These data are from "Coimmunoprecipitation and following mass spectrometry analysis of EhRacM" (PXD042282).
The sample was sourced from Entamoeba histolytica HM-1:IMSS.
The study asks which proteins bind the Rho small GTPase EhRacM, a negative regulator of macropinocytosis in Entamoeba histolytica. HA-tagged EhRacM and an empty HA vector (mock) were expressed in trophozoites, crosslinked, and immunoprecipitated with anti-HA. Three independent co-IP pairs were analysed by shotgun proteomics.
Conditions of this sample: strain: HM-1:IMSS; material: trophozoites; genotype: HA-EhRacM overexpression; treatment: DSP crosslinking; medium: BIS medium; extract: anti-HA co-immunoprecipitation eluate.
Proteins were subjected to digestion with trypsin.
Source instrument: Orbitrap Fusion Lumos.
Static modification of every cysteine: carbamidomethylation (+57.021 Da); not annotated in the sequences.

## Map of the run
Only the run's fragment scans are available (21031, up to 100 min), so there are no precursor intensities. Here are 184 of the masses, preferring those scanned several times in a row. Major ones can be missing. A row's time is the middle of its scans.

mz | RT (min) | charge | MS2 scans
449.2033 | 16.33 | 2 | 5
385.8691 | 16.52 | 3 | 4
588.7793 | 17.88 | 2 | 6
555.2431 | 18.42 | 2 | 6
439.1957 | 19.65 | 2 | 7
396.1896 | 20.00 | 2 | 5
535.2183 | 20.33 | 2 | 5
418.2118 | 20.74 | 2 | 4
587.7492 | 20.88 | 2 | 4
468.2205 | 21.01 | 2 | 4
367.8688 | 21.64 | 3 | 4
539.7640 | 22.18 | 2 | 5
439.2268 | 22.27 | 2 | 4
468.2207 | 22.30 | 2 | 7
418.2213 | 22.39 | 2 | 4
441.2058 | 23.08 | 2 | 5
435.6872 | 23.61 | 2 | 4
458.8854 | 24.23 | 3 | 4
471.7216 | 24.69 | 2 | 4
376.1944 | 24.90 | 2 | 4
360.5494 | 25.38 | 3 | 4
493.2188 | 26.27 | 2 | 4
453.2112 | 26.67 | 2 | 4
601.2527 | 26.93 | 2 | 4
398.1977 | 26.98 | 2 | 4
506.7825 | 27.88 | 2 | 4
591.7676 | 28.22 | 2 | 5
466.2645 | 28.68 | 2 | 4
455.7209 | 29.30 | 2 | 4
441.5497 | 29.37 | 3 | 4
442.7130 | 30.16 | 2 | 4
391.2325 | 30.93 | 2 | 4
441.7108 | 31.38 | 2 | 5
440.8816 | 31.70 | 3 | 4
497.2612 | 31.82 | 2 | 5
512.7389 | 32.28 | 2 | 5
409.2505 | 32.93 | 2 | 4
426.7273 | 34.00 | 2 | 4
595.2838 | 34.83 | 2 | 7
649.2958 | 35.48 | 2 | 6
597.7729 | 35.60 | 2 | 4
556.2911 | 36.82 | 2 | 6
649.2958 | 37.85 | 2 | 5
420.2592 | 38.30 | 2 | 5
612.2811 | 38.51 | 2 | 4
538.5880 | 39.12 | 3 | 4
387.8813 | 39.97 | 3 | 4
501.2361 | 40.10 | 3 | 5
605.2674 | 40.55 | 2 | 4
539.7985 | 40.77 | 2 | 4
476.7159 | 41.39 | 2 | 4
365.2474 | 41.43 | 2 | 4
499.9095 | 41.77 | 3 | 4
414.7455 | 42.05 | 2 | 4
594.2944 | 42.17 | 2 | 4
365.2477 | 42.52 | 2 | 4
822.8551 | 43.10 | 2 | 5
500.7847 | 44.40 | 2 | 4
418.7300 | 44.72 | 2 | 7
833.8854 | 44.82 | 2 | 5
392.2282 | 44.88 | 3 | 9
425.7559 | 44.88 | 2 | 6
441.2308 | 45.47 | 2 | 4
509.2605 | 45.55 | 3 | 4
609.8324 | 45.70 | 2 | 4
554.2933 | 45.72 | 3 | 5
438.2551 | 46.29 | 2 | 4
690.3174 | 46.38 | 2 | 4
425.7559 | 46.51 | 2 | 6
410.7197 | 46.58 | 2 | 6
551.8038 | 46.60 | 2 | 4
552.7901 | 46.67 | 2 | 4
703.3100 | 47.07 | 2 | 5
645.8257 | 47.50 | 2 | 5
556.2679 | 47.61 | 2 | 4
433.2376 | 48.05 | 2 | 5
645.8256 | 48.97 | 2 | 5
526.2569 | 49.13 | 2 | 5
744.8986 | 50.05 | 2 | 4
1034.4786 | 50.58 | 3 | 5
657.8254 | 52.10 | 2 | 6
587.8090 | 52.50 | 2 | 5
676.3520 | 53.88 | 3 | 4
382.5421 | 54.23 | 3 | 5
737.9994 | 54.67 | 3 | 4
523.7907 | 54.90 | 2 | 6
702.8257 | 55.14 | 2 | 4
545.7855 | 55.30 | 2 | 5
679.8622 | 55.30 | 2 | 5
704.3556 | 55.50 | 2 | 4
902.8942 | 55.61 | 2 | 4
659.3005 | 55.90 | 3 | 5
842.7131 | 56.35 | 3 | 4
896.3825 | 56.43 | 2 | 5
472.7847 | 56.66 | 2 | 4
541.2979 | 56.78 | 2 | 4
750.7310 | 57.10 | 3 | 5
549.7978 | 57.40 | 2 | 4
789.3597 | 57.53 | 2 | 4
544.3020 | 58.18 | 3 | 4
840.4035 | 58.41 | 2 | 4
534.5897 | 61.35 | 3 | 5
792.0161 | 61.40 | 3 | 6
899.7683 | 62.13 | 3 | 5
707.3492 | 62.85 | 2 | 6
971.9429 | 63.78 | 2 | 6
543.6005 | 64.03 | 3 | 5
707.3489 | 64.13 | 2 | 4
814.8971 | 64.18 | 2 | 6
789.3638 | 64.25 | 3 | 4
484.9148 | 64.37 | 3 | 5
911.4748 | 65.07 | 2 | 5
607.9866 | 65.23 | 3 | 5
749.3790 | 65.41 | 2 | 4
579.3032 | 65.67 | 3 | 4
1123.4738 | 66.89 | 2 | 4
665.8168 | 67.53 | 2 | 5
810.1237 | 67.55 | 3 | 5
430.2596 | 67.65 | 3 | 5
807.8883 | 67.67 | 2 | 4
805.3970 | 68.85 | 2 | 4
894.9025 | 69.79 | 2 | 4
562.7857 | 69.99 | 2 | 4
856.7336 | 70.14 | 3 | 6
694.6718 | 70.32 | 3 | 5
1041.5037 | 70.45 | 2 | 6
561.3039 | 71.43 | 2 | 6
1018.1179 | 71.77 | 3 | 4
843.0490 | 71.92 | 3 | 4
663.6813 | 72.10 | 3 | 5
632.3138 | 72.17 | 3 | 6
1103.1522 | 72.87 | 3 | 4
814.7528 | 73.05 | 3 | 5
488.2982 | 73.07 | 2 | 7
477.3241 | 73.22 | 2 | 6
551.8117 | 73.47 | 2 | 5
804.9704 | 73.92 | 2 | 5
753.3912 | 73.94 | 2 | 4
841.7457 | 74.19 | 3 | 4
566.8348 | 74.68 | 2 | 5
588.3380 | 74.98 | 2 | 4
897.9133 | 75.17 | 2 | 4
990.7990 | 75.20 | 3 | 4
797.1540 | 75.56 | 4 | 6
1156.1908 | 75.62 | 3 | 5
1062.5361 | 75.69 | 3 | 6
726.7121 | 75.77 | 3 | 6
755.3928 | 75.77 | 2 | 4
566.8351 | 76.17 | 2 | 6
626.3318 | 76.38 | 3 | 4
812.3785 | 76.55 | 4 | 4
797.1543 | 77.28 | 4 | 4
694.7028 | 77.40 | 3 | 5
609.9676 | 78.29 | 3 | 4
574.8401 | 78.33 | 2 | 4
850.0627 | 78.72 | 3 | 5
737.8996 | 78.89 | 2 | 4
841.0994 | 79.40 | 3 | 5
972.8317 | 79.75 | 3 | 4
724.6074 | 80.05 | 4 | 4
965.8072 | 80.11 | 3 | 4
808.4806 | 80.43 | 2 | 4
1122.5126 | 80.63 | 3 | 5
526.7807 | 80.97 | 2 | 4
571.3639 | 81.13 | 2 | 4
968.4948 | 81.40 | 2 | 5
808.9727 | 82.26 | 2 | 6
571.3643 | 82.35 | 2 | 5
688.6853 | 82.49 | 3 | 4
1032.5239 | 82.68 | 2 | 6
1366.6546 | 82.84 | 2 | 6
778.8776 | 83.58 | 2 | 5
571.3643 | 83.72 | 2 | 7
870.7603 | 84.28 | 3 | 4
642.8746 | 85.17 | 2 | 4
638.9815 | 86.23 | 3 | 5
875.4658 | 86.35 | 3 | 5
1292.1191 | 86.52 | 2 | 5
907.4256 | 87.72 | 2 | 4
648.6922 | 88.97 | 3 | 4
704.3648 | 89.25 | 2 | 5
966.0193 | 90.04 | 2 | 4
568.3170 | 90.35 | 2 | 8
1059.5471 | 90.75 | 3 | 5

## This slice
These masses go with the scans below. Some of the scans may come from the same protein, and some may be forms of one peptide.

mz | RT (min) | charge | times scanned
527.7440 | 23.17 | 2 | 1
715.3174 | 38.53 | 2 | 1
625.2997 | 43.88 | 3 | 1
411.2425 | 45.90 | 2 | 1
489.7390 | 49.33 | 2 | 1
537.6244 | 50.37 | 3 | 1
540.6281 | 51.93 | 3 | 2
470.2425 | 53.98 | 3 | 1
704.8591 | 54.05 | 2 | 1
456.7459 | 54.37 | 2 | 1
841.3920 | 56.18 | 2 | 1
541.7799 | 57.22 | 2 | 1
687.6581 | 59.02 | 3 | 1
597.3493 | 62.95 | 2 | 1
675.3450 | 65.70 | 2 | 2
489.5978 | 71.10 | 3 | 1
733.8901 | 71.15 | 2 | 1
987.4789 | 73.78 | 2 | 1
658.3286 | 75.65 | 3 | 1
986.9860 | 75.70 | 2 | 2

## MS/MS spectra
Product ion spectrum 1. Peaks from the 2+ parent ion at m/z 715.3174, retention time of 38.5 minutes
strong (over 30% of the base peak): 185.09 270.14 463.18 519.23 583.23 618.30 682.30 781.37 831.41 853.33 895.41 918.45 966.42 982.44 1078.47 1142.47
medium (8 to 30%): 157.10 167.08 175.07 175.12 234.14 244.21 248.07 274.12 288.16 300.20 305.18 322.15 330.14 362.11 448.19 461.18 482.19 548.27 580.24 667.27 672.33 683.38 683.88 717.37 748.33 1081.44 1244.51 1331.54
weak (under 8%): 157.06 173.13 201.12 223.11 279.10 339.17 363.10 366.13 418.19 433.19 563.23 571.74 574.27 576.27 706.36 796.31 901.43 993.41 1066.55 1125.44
Annotation:
- y1 +R, 175.12
- y2 +M[Oxidation], 322.15
- y3 +C, 482.19
- y4 +T, 583.23
- y5 +V, 682.30
- y6 +V, 781.37
- y7 +N, 895.41
- y8 +S, 982.44
- y9 +C, 1142.47
- y9^2, 571.74
- b2 +SS, 175.07
- b3 +I, 288.16
- b4 +C, 448.19
- b7 +SNV, 748.33
- y3-CH4SO, 418.19
- y4-CH4SO, 519.23
- y5-CH4SO, 618.30
- y6-CH4SO, 717.37
- y7-CH4SO, 831.41
- y8-CH4SO, 918.45
- y9-CH4SO, 1078.47
- y9-NH3, 1125.44
- y9-NH3^2, 563.23
- b2-H2O, 157.06
- b3-H2O, 270.14
- internal-CSN, 362.11
- internal-CSNV, 461.18
Best match: SSICSNVVTCM[Oxidation]R (0.99)
From: G protein alpha subunit, putative (EHI_140350, C4M483)

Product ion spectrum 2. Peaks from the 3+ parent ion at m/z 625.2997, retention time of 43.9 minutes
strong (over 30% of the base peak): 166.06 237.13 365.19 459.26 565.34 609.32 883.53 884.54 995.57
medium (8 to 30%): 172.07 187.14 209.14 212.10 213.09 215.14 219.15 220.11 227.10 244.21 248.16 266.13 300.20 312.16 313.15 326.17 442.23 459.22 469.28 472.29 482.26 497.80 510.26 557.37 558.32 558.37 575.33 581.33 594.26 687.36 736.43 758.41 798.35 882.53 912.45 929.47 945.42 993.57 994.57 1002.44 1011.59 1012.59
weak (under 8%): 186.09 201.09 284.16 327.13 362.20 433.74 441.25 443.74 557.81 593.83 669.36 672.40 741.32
Annotation:
- y2 +TK, 248.16
- y3 +N, 362.20
- y4 +P, 459.26
- y5 +V, 558.32
- y6 +E, 687.36
- y7 +A, 758.41
- y9 +GN, 929.47
- b7, 741.32
- b8 +G, 798.35
- b9 +F, 945.42
- b10 +G, 1002.44
- b12^2 +NA, 594.26
- y4-H2O, 441.25
- y4-NH3, 442.23
- y6-H2O, 669.36
- y9-NH3, 912.45
- a2, 219.15
- internal-PNT, 313.15
- internal-EVP, 326.17
Best match: FVGHGQDGFGNAEVPNTK (0.99)
From: Inosine-uridine preferring nucleoside hydrolase, putative (EHI_199960, C4M7L1)

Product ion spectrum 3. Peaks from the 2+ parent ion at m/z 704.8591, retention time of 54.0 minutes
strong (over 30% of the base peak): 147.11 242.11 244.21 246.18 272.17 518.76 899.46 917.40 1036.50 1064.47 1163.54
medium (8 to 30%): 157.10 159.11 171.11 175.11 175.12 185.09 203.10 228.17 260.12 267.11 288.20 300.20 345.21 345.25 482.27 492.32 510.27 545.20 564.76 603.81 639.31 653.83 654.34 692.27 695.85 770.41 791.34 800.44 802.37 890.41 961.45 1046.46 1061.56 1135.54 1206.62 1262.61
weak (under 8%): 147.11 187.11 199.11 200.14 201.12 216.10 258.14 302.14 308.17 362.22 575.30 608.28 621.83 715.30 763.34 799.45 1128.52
Annotation:
- y1 +K, 147.11
- y2 +V, 246.18
- y3 +V, 345.25
- y4 +F, 492.32
- y6 +YD, 770.41
- y7 +E, 899.46
- y8 +H, 1036.50
- y8^2, 518.76
- y9^2 +I, 575.30
- y10 +G, 1206.62
- y10^2, 603.81
- y11^2 +T, 654.34
- b2 +TT, 203.10
- b3 +G, 260.12
- b5 +IH, 510.27
- b6 +E, 639.31
- b7 +Y, 802.37
- b8 +D, 917.40
- b9 +F, 1064.47
- b10 +V, 1163.54
- b11 +V, 1262.61
- y2-H2O, 228.17
- b2-H2O, 185.09
- b3-H2O, 242.11
- b9-H2O, 1046.46
- a2, 175.11
- a5, 482.27
- a10, 1135.54
- prec-H2O^2, 695.85
- internal-GI, 171.11
- internal-HE, 267.11
- internal-GIH, 308.17
- internal-HEYD, 545.20
Best match: TTGIHEYDFVVK (0.99)
From: G protein alpha subunit, putative (EHI_140350, C4M483)

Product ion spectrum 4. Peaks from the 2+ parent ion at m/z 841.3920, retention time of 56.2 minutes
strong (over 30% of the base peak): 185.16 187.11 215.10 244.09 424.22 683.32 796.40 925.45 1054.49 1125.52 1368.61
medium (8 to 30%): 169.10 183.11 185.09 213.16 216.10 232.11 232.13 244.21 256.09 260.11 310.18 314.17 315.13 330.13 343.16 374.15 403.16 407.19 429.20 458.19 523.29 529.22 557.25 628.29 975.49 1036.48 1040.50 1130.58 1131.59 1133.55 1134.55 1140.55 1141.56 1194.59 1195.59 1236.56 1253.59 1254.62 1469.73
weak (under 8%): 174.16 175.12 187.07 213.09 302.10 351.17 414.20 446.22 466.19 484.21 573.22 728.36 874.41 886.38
Annotation:
- y2 +YK, 310.18
- y3 +N, 424.22
- y4 +V, 523.29
- y5 +C, 683.32
- y6 +I, 796.40
- y7 +E, 925.45
- y8 +E, 1054.49
- y9 +A, 1125.52
- y10 +Q, 1253.59
- y11 +D, 1368.61
- b2 +VD, 215.10
- b3 +V, 314.17
- b4 +D, 429.20
- b5 +Q, 557.25
- b6 +A, 628.29
- b8 +EE, 886.38
- y3-NH3, 407.19
- y8-H2O, 1036.48
- y10-NH3, 1236.56
- a2, 187.11
- internal-DQ-CO, 216.10
- internal-CV-CO, 232.11
- internal-DQ, 244.09
- internal-CV, 260.11
- internal-DQA, 315.13
- internal-DVD, 330.13
- internal-VDQ, 343.16
- internal-CVN, 374.15
- internal-EIC, 403.16
- internal-VDQA, 414.20
- internal-DVDQ, 458.19
Best match: VDVDQAEEICVNYK (0.99)
From: Thioredoxin (EHI_004490, C4LYR0)

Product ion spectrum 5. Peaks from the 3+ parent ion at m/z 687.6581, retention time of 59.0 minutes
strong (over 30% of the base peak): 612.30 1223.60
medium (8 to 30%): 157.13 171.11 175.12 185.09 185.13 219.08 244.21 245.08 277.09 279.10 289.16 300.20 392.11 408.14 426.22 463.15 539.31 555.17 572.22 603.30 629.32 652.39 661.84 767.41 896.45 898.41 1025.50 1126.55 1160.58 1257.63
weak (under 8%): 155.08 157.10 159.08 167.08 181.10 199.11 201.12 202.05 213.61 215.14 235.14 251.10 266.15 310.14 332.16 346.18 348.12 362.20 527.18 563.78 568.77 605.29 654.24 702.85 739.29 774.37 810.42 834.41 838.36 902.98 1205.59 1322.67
Annotation:
- y1 +R, 175.12
- y2 +N, 289.16
- y3 +H, 426.22
- y3^2, 213.61
- y4 +I, 539.31
- y5 +L, 652.39
- y6 +D, 767.41
- y7 +E, 896.45
- y8 +E, 1025.50
- y9 +T, 1126.55
- y9^2, 563.78
- y10 +P, 1223.60
- y10^2, 612.30
- y11 +V, 1322.67
- y11^2, 661.84
- b2 +IA, 185.13
- b3 +M[Oxidation], 332.16
- b6 +EDY, 739.29
- b7 +V, 838.36
- y10-H2O, 1205.59
- y10-H2O^2, 603.30
- b7-CH4SO, 774.37
- a2, 157.13
- internal-PT-CO, 171.11
- internal-PT-H2O, 181.10
- internal-PT, 199.11
- internal-AM[Oxidation], 219.08
- internal-ED, 245.08
- internal-DY-CO, 251.10
- internal-M[Oxidation]E, 277.09
- internal-DY, 279.10
- internal-AM[Oxidation]E, 348.12
- internal-M[Oxidation]ED, 392.11
- internal-EDY, 408.14
- internal-AM[Oxidation]ED, 463.15
- internal-M[Oxidation]EDY, 555.17
- internal-PTEED, 572.22
Best match: IAM[Oxidation]EDYVPTEEDLIHNR (0.99)
From: G protein alpha subunit, putative (EHI_140350, C4M483)

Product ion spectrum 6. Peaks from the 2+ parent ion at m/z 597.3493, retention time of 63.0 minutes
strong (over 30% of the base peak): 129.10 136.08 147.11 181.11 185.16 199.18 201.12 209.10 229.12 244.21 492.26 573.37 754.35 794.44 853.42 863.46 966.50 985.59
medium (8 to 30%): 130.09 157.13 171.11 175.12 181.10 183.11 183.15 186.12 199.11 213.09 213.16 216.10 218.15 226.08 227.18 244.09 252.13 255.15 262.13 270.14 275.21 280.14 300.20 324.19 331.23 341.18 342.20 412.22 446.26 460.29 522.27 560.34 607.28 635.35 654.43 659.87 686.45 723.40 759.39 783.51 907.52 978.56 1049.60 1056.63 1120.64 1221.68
Annotation:
- y1 +K, 147.11
- y2 +A, 218.15
- y3 +L, 331.23
- y4 +D, 446.26
- y9, 985.59
- y10 +A, 1056.63
- b2 +HA, 209.10
- b3 +A, 280.14
- b5 +LE, 522.27
- b6 +I, 635.35
- b8 +ID, 863.46
- y1-H2O, 129.10
- y1-NH3, 130.09
- y2-NH3, 201.12
- b3-H2O, 262.13
- a2, 181.11
Best match: HAALEIIDLAK (0.99)
From: Inosine-uridine preferring nucleoside hydrolase, putative (EHI_199960, C4M7L1)
Probably mixed in: EVIVFDGYPR (2+), giving y1 175.12, b2 229.12, b3 342.20, y4 492.26, y5 607.28, y6 754.35, y7 853.42, y8 966.50

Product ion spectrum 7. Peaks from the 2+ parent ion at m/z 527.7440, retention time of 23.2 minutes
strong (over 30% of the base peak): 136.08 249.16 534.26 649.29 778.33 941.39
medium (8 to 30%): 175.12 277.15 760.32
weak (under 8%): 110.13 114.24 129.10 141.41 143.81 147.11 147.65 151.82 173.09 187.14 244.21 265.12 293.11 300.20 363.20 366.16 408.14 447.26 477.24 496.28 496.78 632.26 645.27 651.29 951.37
Annotation:
- y1 +R, 175.12
- y3 +TS, 363.20
- y4 +N, 477.24
- y5 +G, 534.26
- y6 +D, 649.29
- y7 +E, 778.33
- y8 +Y, 941.39
- b2 +LY, 277.15
- y6-NH3, 632.26
- y7-H2O, 760.32
- a2, 249.16
- internal-YE-CO, 265.12
- internal-YE, 293.11
- internal-YED, 408.14
- imm(Y), 136.08
Best match: LYEDGNTSR (0.99)
From: G protein alpha subunit, putative (EHI_140350, C4M483)

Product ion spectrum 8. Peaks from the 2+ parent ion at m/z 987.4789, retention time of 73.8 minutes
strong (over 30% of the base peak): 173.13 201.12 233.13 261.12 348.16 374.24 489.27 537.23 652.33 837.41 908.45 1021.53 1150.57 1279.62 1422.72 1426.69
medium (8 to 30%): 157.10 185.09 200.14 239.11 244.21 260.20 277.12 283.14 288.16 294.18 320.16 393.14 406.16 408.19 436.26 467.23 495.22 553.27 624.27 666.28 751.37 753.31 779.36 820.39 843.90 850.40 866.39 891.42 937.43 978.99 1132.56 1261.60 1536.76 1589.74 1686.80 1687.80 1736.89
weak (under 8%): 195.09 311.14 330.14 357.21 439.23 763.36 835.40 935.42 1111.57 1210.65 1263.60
Annotation:
- y2 +IK, 260.20
- y3 +N, 374.24
- y4 +N[Deamidated], 489.27
- y5 +Y, 652.33
- y7 +GQ, 837.41
- y8 +A, 908.45
- y9 +L, 1021.53
- y10 +E, 1150.57
- y11 +E, 1279.62
- y12 +F, 1426.69
- y13 +Y, 1589.74
- y14 +P, 1686.80
- y14^2, 843.90
- b2 +SI, 201.12
- b3 +S, 288.16
- y3-NH3, 357.21
- y6-NH3, 763.36
- y7-NH3, 820.39
- y8-NH3, 891.42
- y10-H2O, 1132.56
- y11-H2O, 1261.60
- b8-H2O, 935.42
- a2, 173.13
- internal-SP-CO, 157.10
- internal-SP, 185.09
- internal-PY-CO, 233.13
- internal-PY, 261.12
- internal-FE, 277.12
- internal-YF-CO, 283.14
- internal-YF, 311.14
- internal-SPY-H2O, 330.14
- internal-SPY, 348.16
- internal-YN[Deamidated]N, 393.14
- internal-FEE, 406.16
- internal-PYF, 408.19
- internal-SPYF, 495.22
- internal-PYFE, 537.23
- internal-PYFEE, 666.28
- internal-PYFEEL, 779.36
- y14 isotope, 1687.80
Best match: SISPYFEELAGQYN[Deamidated]NIK (0.98)
From: Thioredoxin (EHI_004490, C4LYR0)

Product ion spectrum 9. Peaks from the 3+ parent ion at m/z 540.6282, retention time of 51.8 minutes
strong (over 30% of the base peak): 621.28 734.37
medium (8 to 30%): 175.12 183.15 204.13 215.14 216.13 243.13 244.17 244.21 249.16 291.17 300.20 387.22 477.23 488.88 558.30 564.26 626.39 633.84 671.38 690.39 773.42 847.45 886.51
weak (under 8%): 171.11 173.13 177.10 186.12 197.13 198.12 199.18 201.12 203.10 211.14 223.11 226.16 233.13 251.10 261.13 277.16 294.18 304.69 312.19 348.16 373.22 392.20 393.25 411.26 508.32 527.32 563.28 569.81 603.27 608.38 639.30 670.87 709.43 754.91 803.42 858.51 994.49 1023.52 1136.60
Annotation:
- y2 +GK, 204.13
- y3 +S, 291.17
- y5 +GE, 477.23
- y6 +S, 564.26
- y7 +G, 621.28
- y8 +L, 734.37
- y9 +L, 847.45
- y10 +M[Oxidation], 994.49
- b2 +SK, 216.13
- b5 +PIT, 527.32
- b6 +V, 626.39
- b7 +M[Oxidation], 773.42
- b7^2, 387.22
- b8 +L, 886.51
- y2-H2O, 186.12
- y7-H2O, 603.27
- b2-H2O, 198.12
- b6-H2O, 608.38
- b6-H2O^2, 304.69
- b7-CH4SO, 709.43
- a8, 858.51
- internal-LG, 171.11
- internal-TV-CO, 173.13
- internal-PI-CO, 183.15
- internal-IT-H2O, 197.13
- internal-TV, 201.12
- internal-PI, 211.14
- internal-IT, 215.14
- internal-KP, 226.16
- internal-M[Oxidation]L-CO, 233.13
- internal-M[Oxidation]L, 261.13
- internal-PIT-H2O, 294.18
- internal-PIT, 312.19
- internal-TVM[Oxidation], 348.16
- internal-PITV, 411.26
- internal-PITVM[Oxidation], 558.30
- internal-PITVM[Oxidation]L, 671.38
Best match: SKPITVM[Oxidation]LLGSGESGK (0.99)
From: G protein alpha subunit, putative (EHI_140350, C4M483)

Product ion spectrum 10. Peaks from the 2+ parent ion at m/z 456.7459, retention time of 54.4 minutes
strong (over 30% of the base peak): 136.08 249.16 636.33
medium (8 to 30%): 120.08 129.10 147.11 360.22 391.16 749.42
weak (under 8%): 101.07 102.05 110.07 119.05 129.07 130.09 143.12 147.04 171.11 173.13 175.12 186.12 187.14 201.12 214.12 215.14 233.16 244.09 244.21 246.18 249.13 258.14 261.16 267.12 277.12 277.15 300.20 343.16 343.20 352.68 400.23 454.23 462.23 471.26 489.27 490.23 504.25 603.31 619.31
Annotation:
- y1 +K, 147.11
- y2 +V, 246.18
- y3 +N, 360.22
- y4 +E, 489.27
- y5 +F, 636.33
- y6 +L, 749.42
- b2 +YL, 277.15
- y1-H2O, 129.10
- y1-NH3, 130.09
- y3-NH3, 343.20
- y4-H2O, 471.26
- y5-NH3, 619.31
- a2, 249.16
- internal-NV-CO, 186.12
- internal-NV, 214.12
- internal-LF-CO, 233.16
- internal-EN, 244.09
- internal-FE-CO, 249.13
- internal-LF, 261.16
- internal-FE, 277.12
- internal-ENV, 343.16
- internal-FEN, 391.16
- internal-FENV, 490.23
- internal-LFEN, 504.25
- imm(E), 102.05
- imm(F), 120.08
- imm(Y), 136.08
Best match: YLFENVK (0.99)
From: G protein alpha subunit, putative (EHI_140350, C4M483)

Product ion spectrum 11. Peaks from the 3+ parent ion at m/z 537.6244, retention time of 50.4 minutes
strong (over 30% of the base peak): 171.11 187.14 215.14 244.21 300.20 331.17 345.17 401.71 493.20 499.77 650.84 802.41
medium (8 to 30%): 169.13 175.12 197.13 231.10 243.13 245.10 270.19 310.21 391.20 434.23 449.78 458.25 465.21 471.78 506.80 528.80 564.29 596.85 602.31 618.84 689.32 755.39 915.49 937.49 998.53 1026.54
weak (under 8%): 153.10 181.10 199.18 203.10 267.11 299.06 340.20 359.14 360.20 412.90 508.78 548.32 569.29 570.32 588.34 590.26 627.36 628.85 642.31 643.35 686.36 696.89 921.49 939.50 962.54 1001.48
Annotation:
- y3 +PM[Oxidation]K, 391.20
- y5 +NH, 642.31
- y6 +L, 755.39
- y8 +AI, 939.50
- y9 +S, 1026.54
- b2 +TL, 215.14
- y9-CH4SO, 962.54
- y10-NH3^2, 569.29
- b2-H2O, 197.13
- b3-H2O, 310.21
- b11-NH3^2, 602.31
- b12-NH3^2, 650.84
- a2, 187.14
Best match: TLIEQSAILNHPM[Oxidation]K (0.90)
From: G protein alpha subunit, putative (EHI_140350, C4M483)

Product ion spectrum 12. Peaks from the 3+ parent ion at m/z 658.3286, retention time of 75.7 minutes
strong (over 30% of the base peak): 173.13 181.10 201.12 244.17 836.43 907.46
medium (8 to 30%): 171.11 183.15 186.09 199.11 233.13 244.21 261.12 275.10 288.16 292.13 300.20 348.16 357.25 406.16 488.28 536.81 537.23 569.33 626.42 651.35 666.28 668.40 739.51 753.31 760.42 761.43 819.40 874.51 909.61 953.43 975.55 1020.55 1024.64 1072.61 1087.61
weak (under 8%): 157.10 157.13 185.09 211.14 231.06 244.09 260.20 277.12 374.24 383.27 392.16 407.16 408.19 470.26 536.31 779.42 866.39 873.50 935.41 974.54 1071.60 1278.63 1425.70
Against scan 8, the neutral mass is about 0.98 Da lighter. Recurring here: that scan's b2, b3, y2 and y3. Moved by the same mass: scan 8's y4 to 488.28, y5 to 651.35, y7 to 836.43, y8 to 907.46, y9 to 1020.55.
Annotation:
- y2 +IK, 260.20
- y3 +N, 374.24
- y4 +N, 488.28
- y5 +Y, 651.35
- y7 +GQ, 836.43
- y8 +A, 907.46
- y9 +L, 1020.55
- y11 +EE, 1278.63
- y12 +F, 1425.70
- b2 +SI, 201.12
- b3 +S, 288.16
- b8, 953.43
- y7-NH3, 819.40
- b8-H2O, 935.41
- a2, 173.13
- internal-SPY, 348.16
- internal-YNN, 392.16
- internal-FEE, 406.16
- internal-PYF, 408.19
- internal-PYFE, 537.23
- internal-PYFEE, 666.28
Best match: SISPYFEELAGQYNNIK (0.99)
From: Thioredoxin (EHI_004490, C4LYR0)
Probably mixed in: YQDGILAVVIPK (2+), giving y2 244.17, b2 292.13, y3 357.25, b3 407.16, y6 626.42, y7 739.51, y9 909.61, y10 1024.64, b10 1072.61

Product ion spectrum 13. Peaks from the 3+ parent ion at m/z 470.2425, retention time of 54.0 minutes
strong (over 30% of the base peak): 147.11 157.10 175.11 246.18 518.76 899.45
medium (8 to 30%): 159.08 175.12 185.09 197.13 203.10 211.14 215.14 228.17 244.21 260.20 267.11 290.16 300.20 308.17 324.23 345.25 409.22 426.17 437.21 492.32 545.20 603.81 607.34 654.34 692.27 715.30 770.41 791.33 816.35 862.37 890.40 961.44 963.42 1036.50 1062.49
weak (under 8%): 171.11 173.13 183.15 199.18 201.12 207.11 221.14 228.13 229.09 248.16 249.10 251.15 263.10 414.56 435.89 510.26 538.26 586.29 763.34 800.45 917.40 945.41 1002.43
Same neutral mass as scan 3, in a different charge state and at about the same time. Shared peaks include scan 3's y3, y4, y6, y7, y8, y8^2, y10^2 and y11^2.
Annotation:
- y1 +K, 147.11
- y2 +V, 246.18
- y3 +V, 345.25
- y3^2, 173.13
- y4 +F, 492.32
- y5 +D, 607.34
- y6 +Y, 770.41
- y7 +E, 899.45
- y8 +H, 1036.50
- y8^2, 518.76
- y10^2 +GI, 603.81
- y11^2 +T, 654.34
- b2 +TT, 203.10
- b5 +GIH, 510.26
- b8 +EYD, 917.40
- y2-H2O, 228.17
- b2-H2O, 185.09
- a2, 175.11
- internal-TG, 159.08
- internal-GI, 171.11
- internal-HE-H2O, 249.10
- internal-IH, 251.15
- internal-DF, 263.10
- internal-HE, 267.11
- internal-GIH, 308.17
- internal-TGIH, 409.22
- internal-YDF, 426.17
- internal-GIHE, 437.21
- internal-HEYD, 545.20
Best match: TTGIHEYDFVVK (0.99)
From: G protein alpha subunit, putative (EHI_140350, C4M483)

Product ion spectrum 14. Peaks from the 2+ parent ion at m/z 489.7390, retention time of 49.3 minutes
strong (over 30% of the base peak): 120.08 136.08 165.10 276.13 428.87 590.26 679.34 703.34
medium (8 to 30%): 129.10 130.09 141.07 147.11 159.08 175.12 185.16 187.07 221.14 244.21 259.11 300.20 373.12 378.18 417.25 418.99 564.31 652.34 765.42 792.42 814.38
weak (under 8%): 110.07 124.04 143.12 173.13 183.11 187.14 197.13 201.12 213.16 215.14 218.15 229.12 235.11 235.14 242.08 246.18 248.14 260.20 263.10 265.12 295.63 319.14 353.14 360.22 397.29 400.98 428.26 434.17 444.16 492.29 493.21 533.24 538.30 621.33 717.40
Annotation:
- y1 +K, 147.11
- y2 +A, 218.15
- y3 +C, 378.18
- y4 +D, 493.21
- y5 +P, 590.26
- y5^2, 295.63
- y6 +L, 703.34
- b2 +FQ, 276.13
- y1-H2O, 129.10
- y1-NH3, 130.09
- y2-NH3, 201.12
- y7-NH3, 814.38
- b2-NH3, 259.11
- a2, 248.14
- internal-PDC, 373.12
- internal-PDCA, 444.16
- imm(F), 120.08
Best match: FQLPDCAK (0.99)
From: G protein alpha subunit, putative (EHI_140350, C4M483)
Probably mixed in: GEIDFGNVK (2+), giving b2 187.07, y2 246.18, y3 360.22, y4 417.25, y5 564.31, y6 679.34, y7 792.42

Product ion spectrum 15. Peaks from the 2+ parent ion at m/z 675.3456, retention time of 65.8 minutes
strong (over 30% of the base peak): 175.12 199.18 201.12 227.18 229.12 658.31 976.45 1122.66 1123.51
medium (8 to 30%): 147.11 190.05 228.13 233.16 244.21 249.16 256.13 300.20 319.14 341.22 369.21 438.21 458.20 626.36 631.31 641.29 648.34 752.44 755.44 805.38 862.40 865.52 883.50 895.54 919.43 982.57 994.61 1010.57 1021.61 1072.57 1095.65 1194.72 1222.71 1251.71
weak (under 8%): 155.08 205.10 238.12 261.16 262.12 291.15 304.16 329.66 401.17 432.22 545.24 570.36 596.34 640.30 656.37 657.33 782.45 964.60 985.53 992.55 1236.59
Annotation:
- y1 +R, 175.12
- y2 +E, 304.16
- y3 +Q, 432.22
- y5 +PE, 658.31
- y6 +F, 805.38
- y7 +G, 862.40
- y8 +G, 919.43
- y9 +G, 976.45
- y10 +F, 1123.51
- y11 +L, 1236.59
- b2 +IL, 227.18
- y5-H2O, 640.30
- y5-NH3, 641.29
- a2, 199.18
- internal-FG, 205.10
- internal-LF-CO, 233.16
- internal-LF, 261.16
- internal-FGG, 262.12
- internal-FGGG, 319.14
Best match: ILFGGGFPEQER (0.99)
From: G protein alpha subunit, putative (EHI_140350, C4M483)

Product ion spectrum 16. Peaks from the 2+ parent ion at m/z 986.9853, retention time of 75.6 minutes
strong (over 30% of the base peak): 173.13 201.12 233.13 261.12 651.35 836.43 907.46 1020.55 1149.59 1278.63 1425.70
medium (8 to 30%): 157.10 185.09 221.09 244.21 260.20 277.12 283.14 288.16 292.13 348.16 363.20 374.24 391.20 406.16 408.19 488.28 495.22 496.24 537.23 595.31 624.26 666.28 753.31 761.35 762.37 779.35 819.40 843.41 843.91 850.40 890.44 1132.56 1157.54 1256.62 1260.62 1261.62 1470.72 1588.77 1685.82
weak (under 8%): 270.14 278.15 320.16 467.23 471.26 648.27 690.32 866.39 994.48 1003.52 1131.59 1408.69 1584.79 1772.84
Same neutral mass as scan 12, in a different charge state and at about the same time. The peaks in common include that scan's y3, y4, y5, y7, y8, y9, y11 and y12.
Annotation:
- y2 +IK, 260.20
- y3 +N, 374.24
- y4 +N, 488.28
- y5 +Y, 651.35
- y7 +GQ, 836.43
- y8 +A, 907.46
- y9 +L, 1020.55
- y10 +E, 1149.59
- y11 +E, 1278.63
- y12 +F, 1425.70
- y13 +Y, 1588.77
- y14 +P, 1685.82
- y14^2, 843.41
- y15 +S, 1772.84
- b2 +SI, 201.12
- b3 +S, 288.16
- y4-NH3, 471.26
- y6-NH3, 762.37
- y7-NH3, 819.40
- y8-NH3, 890.44
- y9-NH3, 1003.52
- y10-H2O, 1131.59
- y10-NH3, 1132.56
- y11-H2O, 1260.62
- y11-NH3, 1261.62
- y12-NH3, 1408.69
- b3-H2O, 270.14
- a2, 173.13
- internal-SP-CO, 157.10
- internal-SP, 185.09
- internal-PY-CO, 233.13
- internal-PY, 261.12
- internal-FE, 277.12
- internal-QY, 292.13
- internal-SPY, 348.16
- internal-FEE, 406.16
- internal-PYF, 408.19
- internal-SPYF, 495.22
- internal-PYFE, 537.23
- internal-PYFEE, 666.28
- y14^2 isotope, 843.91
Best match: SISPYFEELAGQYNNIK (0.99)
From: Thioredoxin (EHI_004490, C4LYR0)

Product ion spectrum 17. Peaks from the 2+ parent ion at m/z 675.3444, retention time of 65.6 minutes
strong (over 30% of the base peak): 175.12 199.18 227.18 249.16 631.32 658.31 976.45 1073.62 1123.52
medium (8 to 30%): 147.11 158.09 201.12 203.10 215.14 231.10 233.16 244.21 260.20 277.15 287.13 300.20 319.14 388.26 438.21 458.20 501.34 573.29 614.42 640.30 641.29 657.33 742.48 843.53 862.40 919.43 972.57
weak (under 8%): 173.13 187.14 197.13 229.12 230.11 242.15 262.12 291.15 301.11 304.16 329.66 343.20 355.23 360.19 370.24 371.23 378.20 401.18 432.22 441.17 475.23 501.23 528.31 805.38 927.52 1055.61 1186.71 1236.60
Same precursor as scan 15 and at about the same time. The peaks in common include that scan's y3, y5, y6, y7, y8, y9, y10 and y11.
Annotation:
- y1 +R, 175.12
- y2 +E, 304.16
- y3 +Q, 432.22
- y5 +PE, 658.31
- y6 +F, 805.38
- y7 +G, 862.40
- y8 +G, 919.43
- y9 +G, 976.45
- y10 +F, 1123.52
- y11 +L, 1236.60
- b2 +IL, 227.18
- y1-NH3, 158.09
- y2-NH3, 287.13
- y5-H2O, 640.30
- y5-NH3, 641.29
- a2, 199.18
- internal-FGG, 262.12
- internal-FGGG, 319.14
Best match: ILFGGGFPEQER (0.99)
From: G protein alpha subunit, putative (EHI_140350, C4M483)
Probably mixed in: YLTETQILQIK (2+), giving y1 147.11, y2 260.20, b2 277.15, b3 378.20, y3 388.26, y4 501.34, y5 614.42, y6 742.48, y7 843.53, y8 972.57, y9 1073.62, y10 1186.71

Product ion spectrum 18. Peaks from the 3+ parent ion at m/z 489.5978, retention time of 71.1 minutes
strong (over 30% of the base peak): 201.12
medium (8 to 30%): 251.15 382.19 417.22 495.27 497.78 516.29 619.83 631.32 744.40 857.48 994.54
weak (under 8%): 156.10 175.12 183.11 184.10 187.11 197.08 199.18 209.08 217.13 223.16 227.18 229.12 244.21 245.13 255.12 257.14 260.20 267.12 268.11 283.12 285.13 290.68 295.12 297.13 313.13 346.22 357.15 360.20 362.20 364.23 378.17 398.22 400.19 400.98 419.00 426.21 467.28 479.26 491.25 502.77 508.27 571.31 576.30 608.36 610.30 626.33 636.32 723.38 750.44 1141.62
Annotation:
- y1 +R, 175.12
- y3 +GQ, 360.20
- y4 +G, 417.22
- y5 +V, 516.29
- y6 +D, 631.32
- y7 +I, 744.40
- y8 +L, 857.48
- y9 +H, 994.54
- y9^2, 497.78
- y10 +F, 1141.62
- y10^2, 571.31
- y11^2 +P, 619.83
- b2 +DI, 229.12
- b5 +PFH, 610.30
- b6 +L, 723.38
- b6^2, 362.20
- y4-NH3, 400.19
- a2, 201.12
- internal-LI-CO, 199.18
- internal-PF-CO, 217.13
- internal-HL-CO, 223.16
- internal-LI, 227.18
- internal-PF, 245.13
- internal-HL, 251.15
- internal-FH-CO, 257.14
- internal-FH, 285.13
- internal-HLI, 364.23
- internal-PFH, 382.19
- internal-FHL, 398.22
- internal-HLID, 479.26
- internal-IPFH, 495.27
- internal-PFHLI, 608.36
Best match: DIPFHLIDVGGQR (0.99)
From: G protein alpha subunit, putative (EHI_140350, C4M483)

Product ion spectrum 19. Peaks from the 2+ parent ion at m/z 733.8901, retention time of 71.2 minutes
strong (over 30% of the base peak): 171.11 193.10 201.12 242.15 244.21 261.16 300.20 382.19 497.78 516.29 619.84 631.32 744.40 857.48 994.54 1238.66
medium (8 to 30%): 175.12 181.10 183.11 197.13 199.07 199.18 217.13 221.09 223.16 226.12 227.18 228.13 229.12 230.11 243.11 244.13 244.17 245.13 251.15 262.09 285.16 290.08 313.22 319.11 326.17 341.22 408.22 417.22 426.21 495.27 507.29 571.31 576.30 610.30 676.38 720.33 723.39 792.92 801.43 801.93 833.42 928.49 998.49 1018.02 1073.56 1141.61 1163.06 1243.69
The same neutral mass as scan 18, at another charge and at about the same time. The peaks in common include scan 18's y6, y7, y8, y9, y9^2, y10, y10^2 and y11^2.
Annotation:
- y1 +R, 175.12
- y4 +GGQ, 417.22
- y5 +V, 516.29
- y6 +D, 631.32
- y7 +I, 744.40
- y8 +L, 857.48
- y9 +H, 994.54
- y9^2, 497.78
- y10 +F, 1141.61
- y10^2, 571.31
- y11 +P, 1238.66
- y11^2, 619.84
- y12^2 +I, 676.38
- b2 +DI, 229.12
- b3 +P, 326.17
- b5 +FH, 610.30
- b6 +L, 723.39
- a2, 201.12
- internal-LI-CO, 199.18
- internal-PF-CO, 217.13
- internal-HL-CO, 223.16
- internal-LI, 227.18
- internal-GGQ, 243.11
- internal-PF, 245.13
- internal-HL, 251.15
- internal-PFH, 382.19
- internal-IPFH, 495.27
Best match: DIPFHLIDVGGQR (0.99)
From: G protein alpha subunit, putative (EHI_140350, C4M483)

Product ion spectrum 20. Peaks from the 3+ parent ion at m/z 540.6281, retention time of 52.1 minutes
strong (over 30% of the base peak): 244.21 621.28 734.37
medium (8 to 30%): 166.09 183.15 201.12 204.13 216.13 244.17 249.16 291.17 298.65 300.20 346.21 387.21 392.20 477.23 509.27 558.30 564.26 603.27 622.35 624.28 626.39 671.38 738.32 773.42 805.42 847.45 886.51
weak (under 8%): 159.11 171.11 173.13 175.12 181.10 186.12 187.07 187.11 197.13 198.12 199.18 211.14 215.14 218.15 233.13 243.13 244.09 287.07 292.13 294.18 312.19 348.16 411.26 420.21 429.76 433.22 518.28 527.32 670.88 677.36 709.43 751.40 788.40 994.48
The same precursor as scan 9 and at about the same time. Recurring here: that scan's y2, y3, y5, y6, y7, y8, y9 and y10.
Annotation:
- y2 +GK, 204.13
- y3 +S, 291.17
- y4 +E, 420.21
- y5 +G, 477.23
- y6 +S, 564.26
- y7 +G, 621.28
- y8 +L, 734.37
- y9 +L, 847.45
- y10 +M[Oxidation], 994.48
- b2 +SK, 216.13
- b5 +PIT, 527.32
- b6 +V, 626.39
- b7 +M[Oxidation], 773.42
- b7^2, 387.21
- b8 +L, 886.51
- y2-H2O, 186.12
- y2-NH3, 187.11
- y7-H2O, 603.27
- b2-H2O, 198.12
- b7-CH4SO, 709.43
- internal-LG, 171.11
- internal-TV-CO, 173.13
- internal-PI-CO, 183.15
- internal-GE, 187.07
- internal-IT-H2O, 197.13
- internal-TV, 201.12
- internal-PI, 211.14
- internal-IT, 215.14
- internal-PIT-H2O, 294.18
- internal-PIT, 312.19
- internal-TVM[Oxidation], 348.16
- internal-PITV, 411.26
- internal-PITVM[Oxidation], 558.30
- internal-PITVM[Oxidation]L, 671.38
Best match: SKPITVM[Oxidation]LLGSGESGK (0.99)
From: G protein alpha subunit, putative (EHI_140350, C4M483)

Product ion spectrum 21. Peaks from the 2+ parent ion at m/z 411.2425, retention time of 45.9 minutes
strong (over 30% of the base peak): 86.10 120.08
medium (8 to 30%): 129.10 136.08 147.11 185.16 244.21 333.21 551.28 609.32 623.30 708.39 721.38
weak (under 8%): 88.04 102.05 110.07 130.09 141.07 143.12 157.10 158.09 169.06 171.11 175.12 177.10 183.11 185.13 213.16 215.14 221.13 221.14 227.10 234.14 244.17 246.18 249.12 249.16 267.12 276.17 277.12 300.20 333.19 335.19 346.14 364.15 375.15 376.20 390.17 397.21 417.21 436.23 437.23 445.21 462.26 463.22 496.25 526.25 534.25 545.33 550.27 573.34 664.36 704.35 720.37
Annotation:
- y1 +K, 147.11
- y2 +V, 246.18
- y3 +S, 333.21
- y4 +E, 462.26
- y5 +F, 609.32
- y6 +V, 708.39
- b2 +IV, 213.16
- y1-H2O, 129.10
- y1-NH3, 130.09
- a2, 185.16
- internal-FE-CO, 249.12
- internal-FE, 277.12
- internal-FES-H2O, 346.14
- internal-FES, 364.15
- internal-VFES, 463.22
- imm(L/I), 86.10
- imm(E), 102.05
- imm(F), 120.08
Best match: IVFESVK (0.95)
From: Inosine-uridine preferring nucleoside hydrolase, putative (EHI_199960, C4M7L1)

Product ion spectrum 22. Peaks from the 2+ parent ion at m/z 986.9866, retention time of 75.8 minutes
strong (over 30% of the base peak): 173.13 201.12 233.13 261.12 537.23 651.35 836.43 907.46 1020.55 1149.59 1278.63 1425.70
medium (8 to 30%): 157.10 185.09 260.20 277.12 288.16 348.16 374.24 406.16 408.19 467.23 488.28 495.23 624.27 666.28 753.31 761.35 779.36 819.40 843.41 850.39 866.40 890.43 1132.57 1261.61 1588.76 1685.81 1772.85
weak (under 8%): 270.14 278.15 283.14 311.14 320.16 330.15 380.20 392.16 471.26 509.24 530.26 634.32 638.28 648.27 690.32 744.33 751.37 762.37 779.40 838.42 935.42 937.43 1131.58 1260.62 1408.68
The same precursor as scan 16 and at about the same time. The peaks in common include that scan's y9, y10, y11, y12, y13, y14, y14^2 and y15.
Annotation:
- y2 +IK, 260.20
- y3 +N, 374.24
- y4 +N, 488.28
- y5 +Y, 651.35
- y6 +Q, 779.40
- y7 +G, 836.43
- y8 +A, 907.46
- y9 +L, 1020.55
- y10 +E, 1149.59
- y11 +E, 1278.63
- y12 +F, 1425.70
- y13 +Y, 1588.76
- y14 +P, 1685.81
- y14^2, 843.41
- y15 +S, 1772.85
- b2 +SI, 201.12
- b3 +S, 288.16
- y4-NH3, 471.26
- y5-NH3, 634.32
- y6-NH3, 762.37
- y7-NH3, 819.40
- y8-NH3, 890.43
- y10-H2O, 1131.58
- y10-NH3, 1132.57
- y11-H2O, 1260.62
- y11-NH3, 1261.61
- y12-NH3, 1408.68
- b3-H2O, 270.14
- b5-H2O, 530.26
- b8-H2O, 935.42
- a2, 173.13
- internal-SP-CO, 157.10
- internal-SP, 185.09
- internal-PY-CO, 233.13
- internal-PY, 261.12
- internal-FE, 277.12
- internal-YF-CO, 283.14
- internal-YF, 311.14
- internal-SPY-H2O, 330.15
- internal-SPY, 348.16
- internal-YNN, 392.16
- internal-FEE, 406.16
- internal-PYF, 408.19
- internal-SPYF, 495.23
- internal-PYFE, 537.23
- internal-PYFEE, 666.28
- internal-PYFEEL, 779.36
Best match: SISPYFEELAGQYNNIK (0.99)
From: Thioredoxin (EHI_004490, C4LYR0)

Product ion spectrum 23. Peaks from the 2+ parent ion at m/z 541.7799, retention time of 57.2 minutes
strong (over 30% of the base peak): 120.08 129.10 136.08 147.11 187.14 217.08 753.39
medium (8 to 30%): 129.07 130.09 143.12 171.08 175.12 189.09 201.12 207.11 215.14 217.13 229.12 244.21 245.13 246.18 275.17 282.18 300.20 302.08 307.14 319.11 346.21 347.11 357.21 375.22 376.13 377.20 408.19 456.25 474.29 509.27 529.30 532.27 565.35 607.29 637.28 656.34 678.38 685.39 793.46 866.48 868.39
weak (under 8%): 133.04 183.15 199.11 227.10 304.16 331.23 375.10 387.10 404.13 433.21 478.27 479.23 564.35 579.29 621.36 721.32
Annotation:
- y1 +K, 147.11
- y3 +GA, 275.17
- y4 +A, 346.21
- y5 +Y, 509.27
- y6 +F, 656.34
- y7 +P, 753.39
- y7^2, 377.20
- y8 +I, 866.48
- b2 +TD, 217.08
- y1-H2O, 129.10
- y1-NH3, 130.09
- y2-NH3, 201.12
- a2, 189.09
- internal-AG, 129.07
- internal-PF-CO, 217.13
- internal-DI, 229.12
- internal-PF, 245.13
- internal-PFY, 408.19
- internal-PFYA, 479.23
- internal-PFYAGA, 607.29
- imm(F), 120.08
- imm(Y), 136.08
Best match: TDIPFYAGAK (0.99)
From: Inosine-uridine preferring nucleoside hydrolase, putative (EHI_199960, C4M7L1)

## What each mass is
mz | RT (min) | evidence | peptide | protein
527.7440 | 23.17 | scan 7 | LYEDGNTSR | G protein alpha subunit, putative (C4M483)
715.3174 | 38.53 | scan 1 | SSICSNVVTCM[Oxidation]R | G protein alpha subunit, putative (C4M483)
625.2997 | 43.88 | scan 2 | FVGHGQDGFGNAEVPNTK | Inosine-uridine preferring nucleoside hydrolase, putative (C4M7L1)
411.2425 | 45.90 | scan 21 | IVFESVK | Inosine-uridine preferring nucleoside hydrolase, putative (C4M7L1)
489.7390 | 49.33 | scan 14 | FQLPDCAK | G protein alpha subunit, putative (C4M483)
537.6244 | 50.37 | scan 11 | TLIEQSAILNHPM[Oxidation]K | G protein alpha subunit, putative (C4M483)
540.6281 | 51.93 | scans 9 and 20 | SKPITVM[Oxidation]LLGSGESGK | G protein alpha subunit, putative (C4M483)
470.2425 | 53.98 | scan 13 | TTGIHEYDFVVK | G protein alpha subunit, putative (C4M483)
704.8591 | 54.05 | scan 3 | TTGIHEYDFVVK | G protein alpha subunit, putative (C4M483)
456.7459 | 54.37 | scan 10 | YLFENVK | G protein alpha subunit, putative (C4M483)
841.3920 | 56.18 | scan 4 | VDVDQAEEICVNYK | Thioredoxin (C4LYR0)
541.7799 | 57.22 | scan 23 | TDIPFYAGAK | Inosine-uridine preferring nucleoside hydrolase, putative (C4M7L1)
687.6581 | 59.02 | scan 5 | IAM[Oxidation]EDYVPTEEDLIHNR | G protein alpha subunit, putative (C4M483)
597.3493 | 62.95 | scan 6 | HAALEIIDLAK | Inosine-uridine preferring nucleoside hydrolase, putative (C4M7L1)
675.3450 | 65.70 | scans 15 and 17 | ILFGGGFPEQER | G protein alpha subunit, putative (C4M483)
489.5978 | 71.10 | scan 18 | DIPFHLIDVGGQR | G protein alpha subunit, putative (C4M483)
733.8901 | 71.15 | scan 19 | DIPFHLIDVGGQR | G protein alpha subunit, putative (C4M483)
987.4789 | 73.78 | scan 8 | SISPYFEELAGQYN[Deamidated]NIK | Thioredoxin (C4LYR0)
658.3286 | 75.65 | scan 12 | SISPYFEELAGQYNNIK | Thioredoxin (C4LYR0)
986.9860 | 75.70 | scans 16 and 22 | SISPYFEELAGQYNNIK | Thioredoxin (C4LYR0)

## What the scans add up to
- Scans 1, 3, 5, 7, 9, 10, 11, 13, 14, 15, 17, 18, 19 and 20: 10 peptides of G protein alpha subunit, putative (EHI_140350, C4M483). These scans cover residues 21-36, 45-56, 61-86, 131-145, 147-163, 166-190 and 219-227 of its 358 residues.
- Scans 2, 6, 21 and 23: 4 peptides of Inosine-uridine preferring nucleoside hydrolase, putative (EHI_199960, C4M7L1). These scans cover residues 58-67, 78-95, 103-113 and 177-183 of its 318 residues.
- Scans 4, 8, 12, 16 and 22: 2 peptides of Thioredoxin (EHI_004490, C4LYR0). These scans cover residues 36-52 and 56-69 of its 103 residues.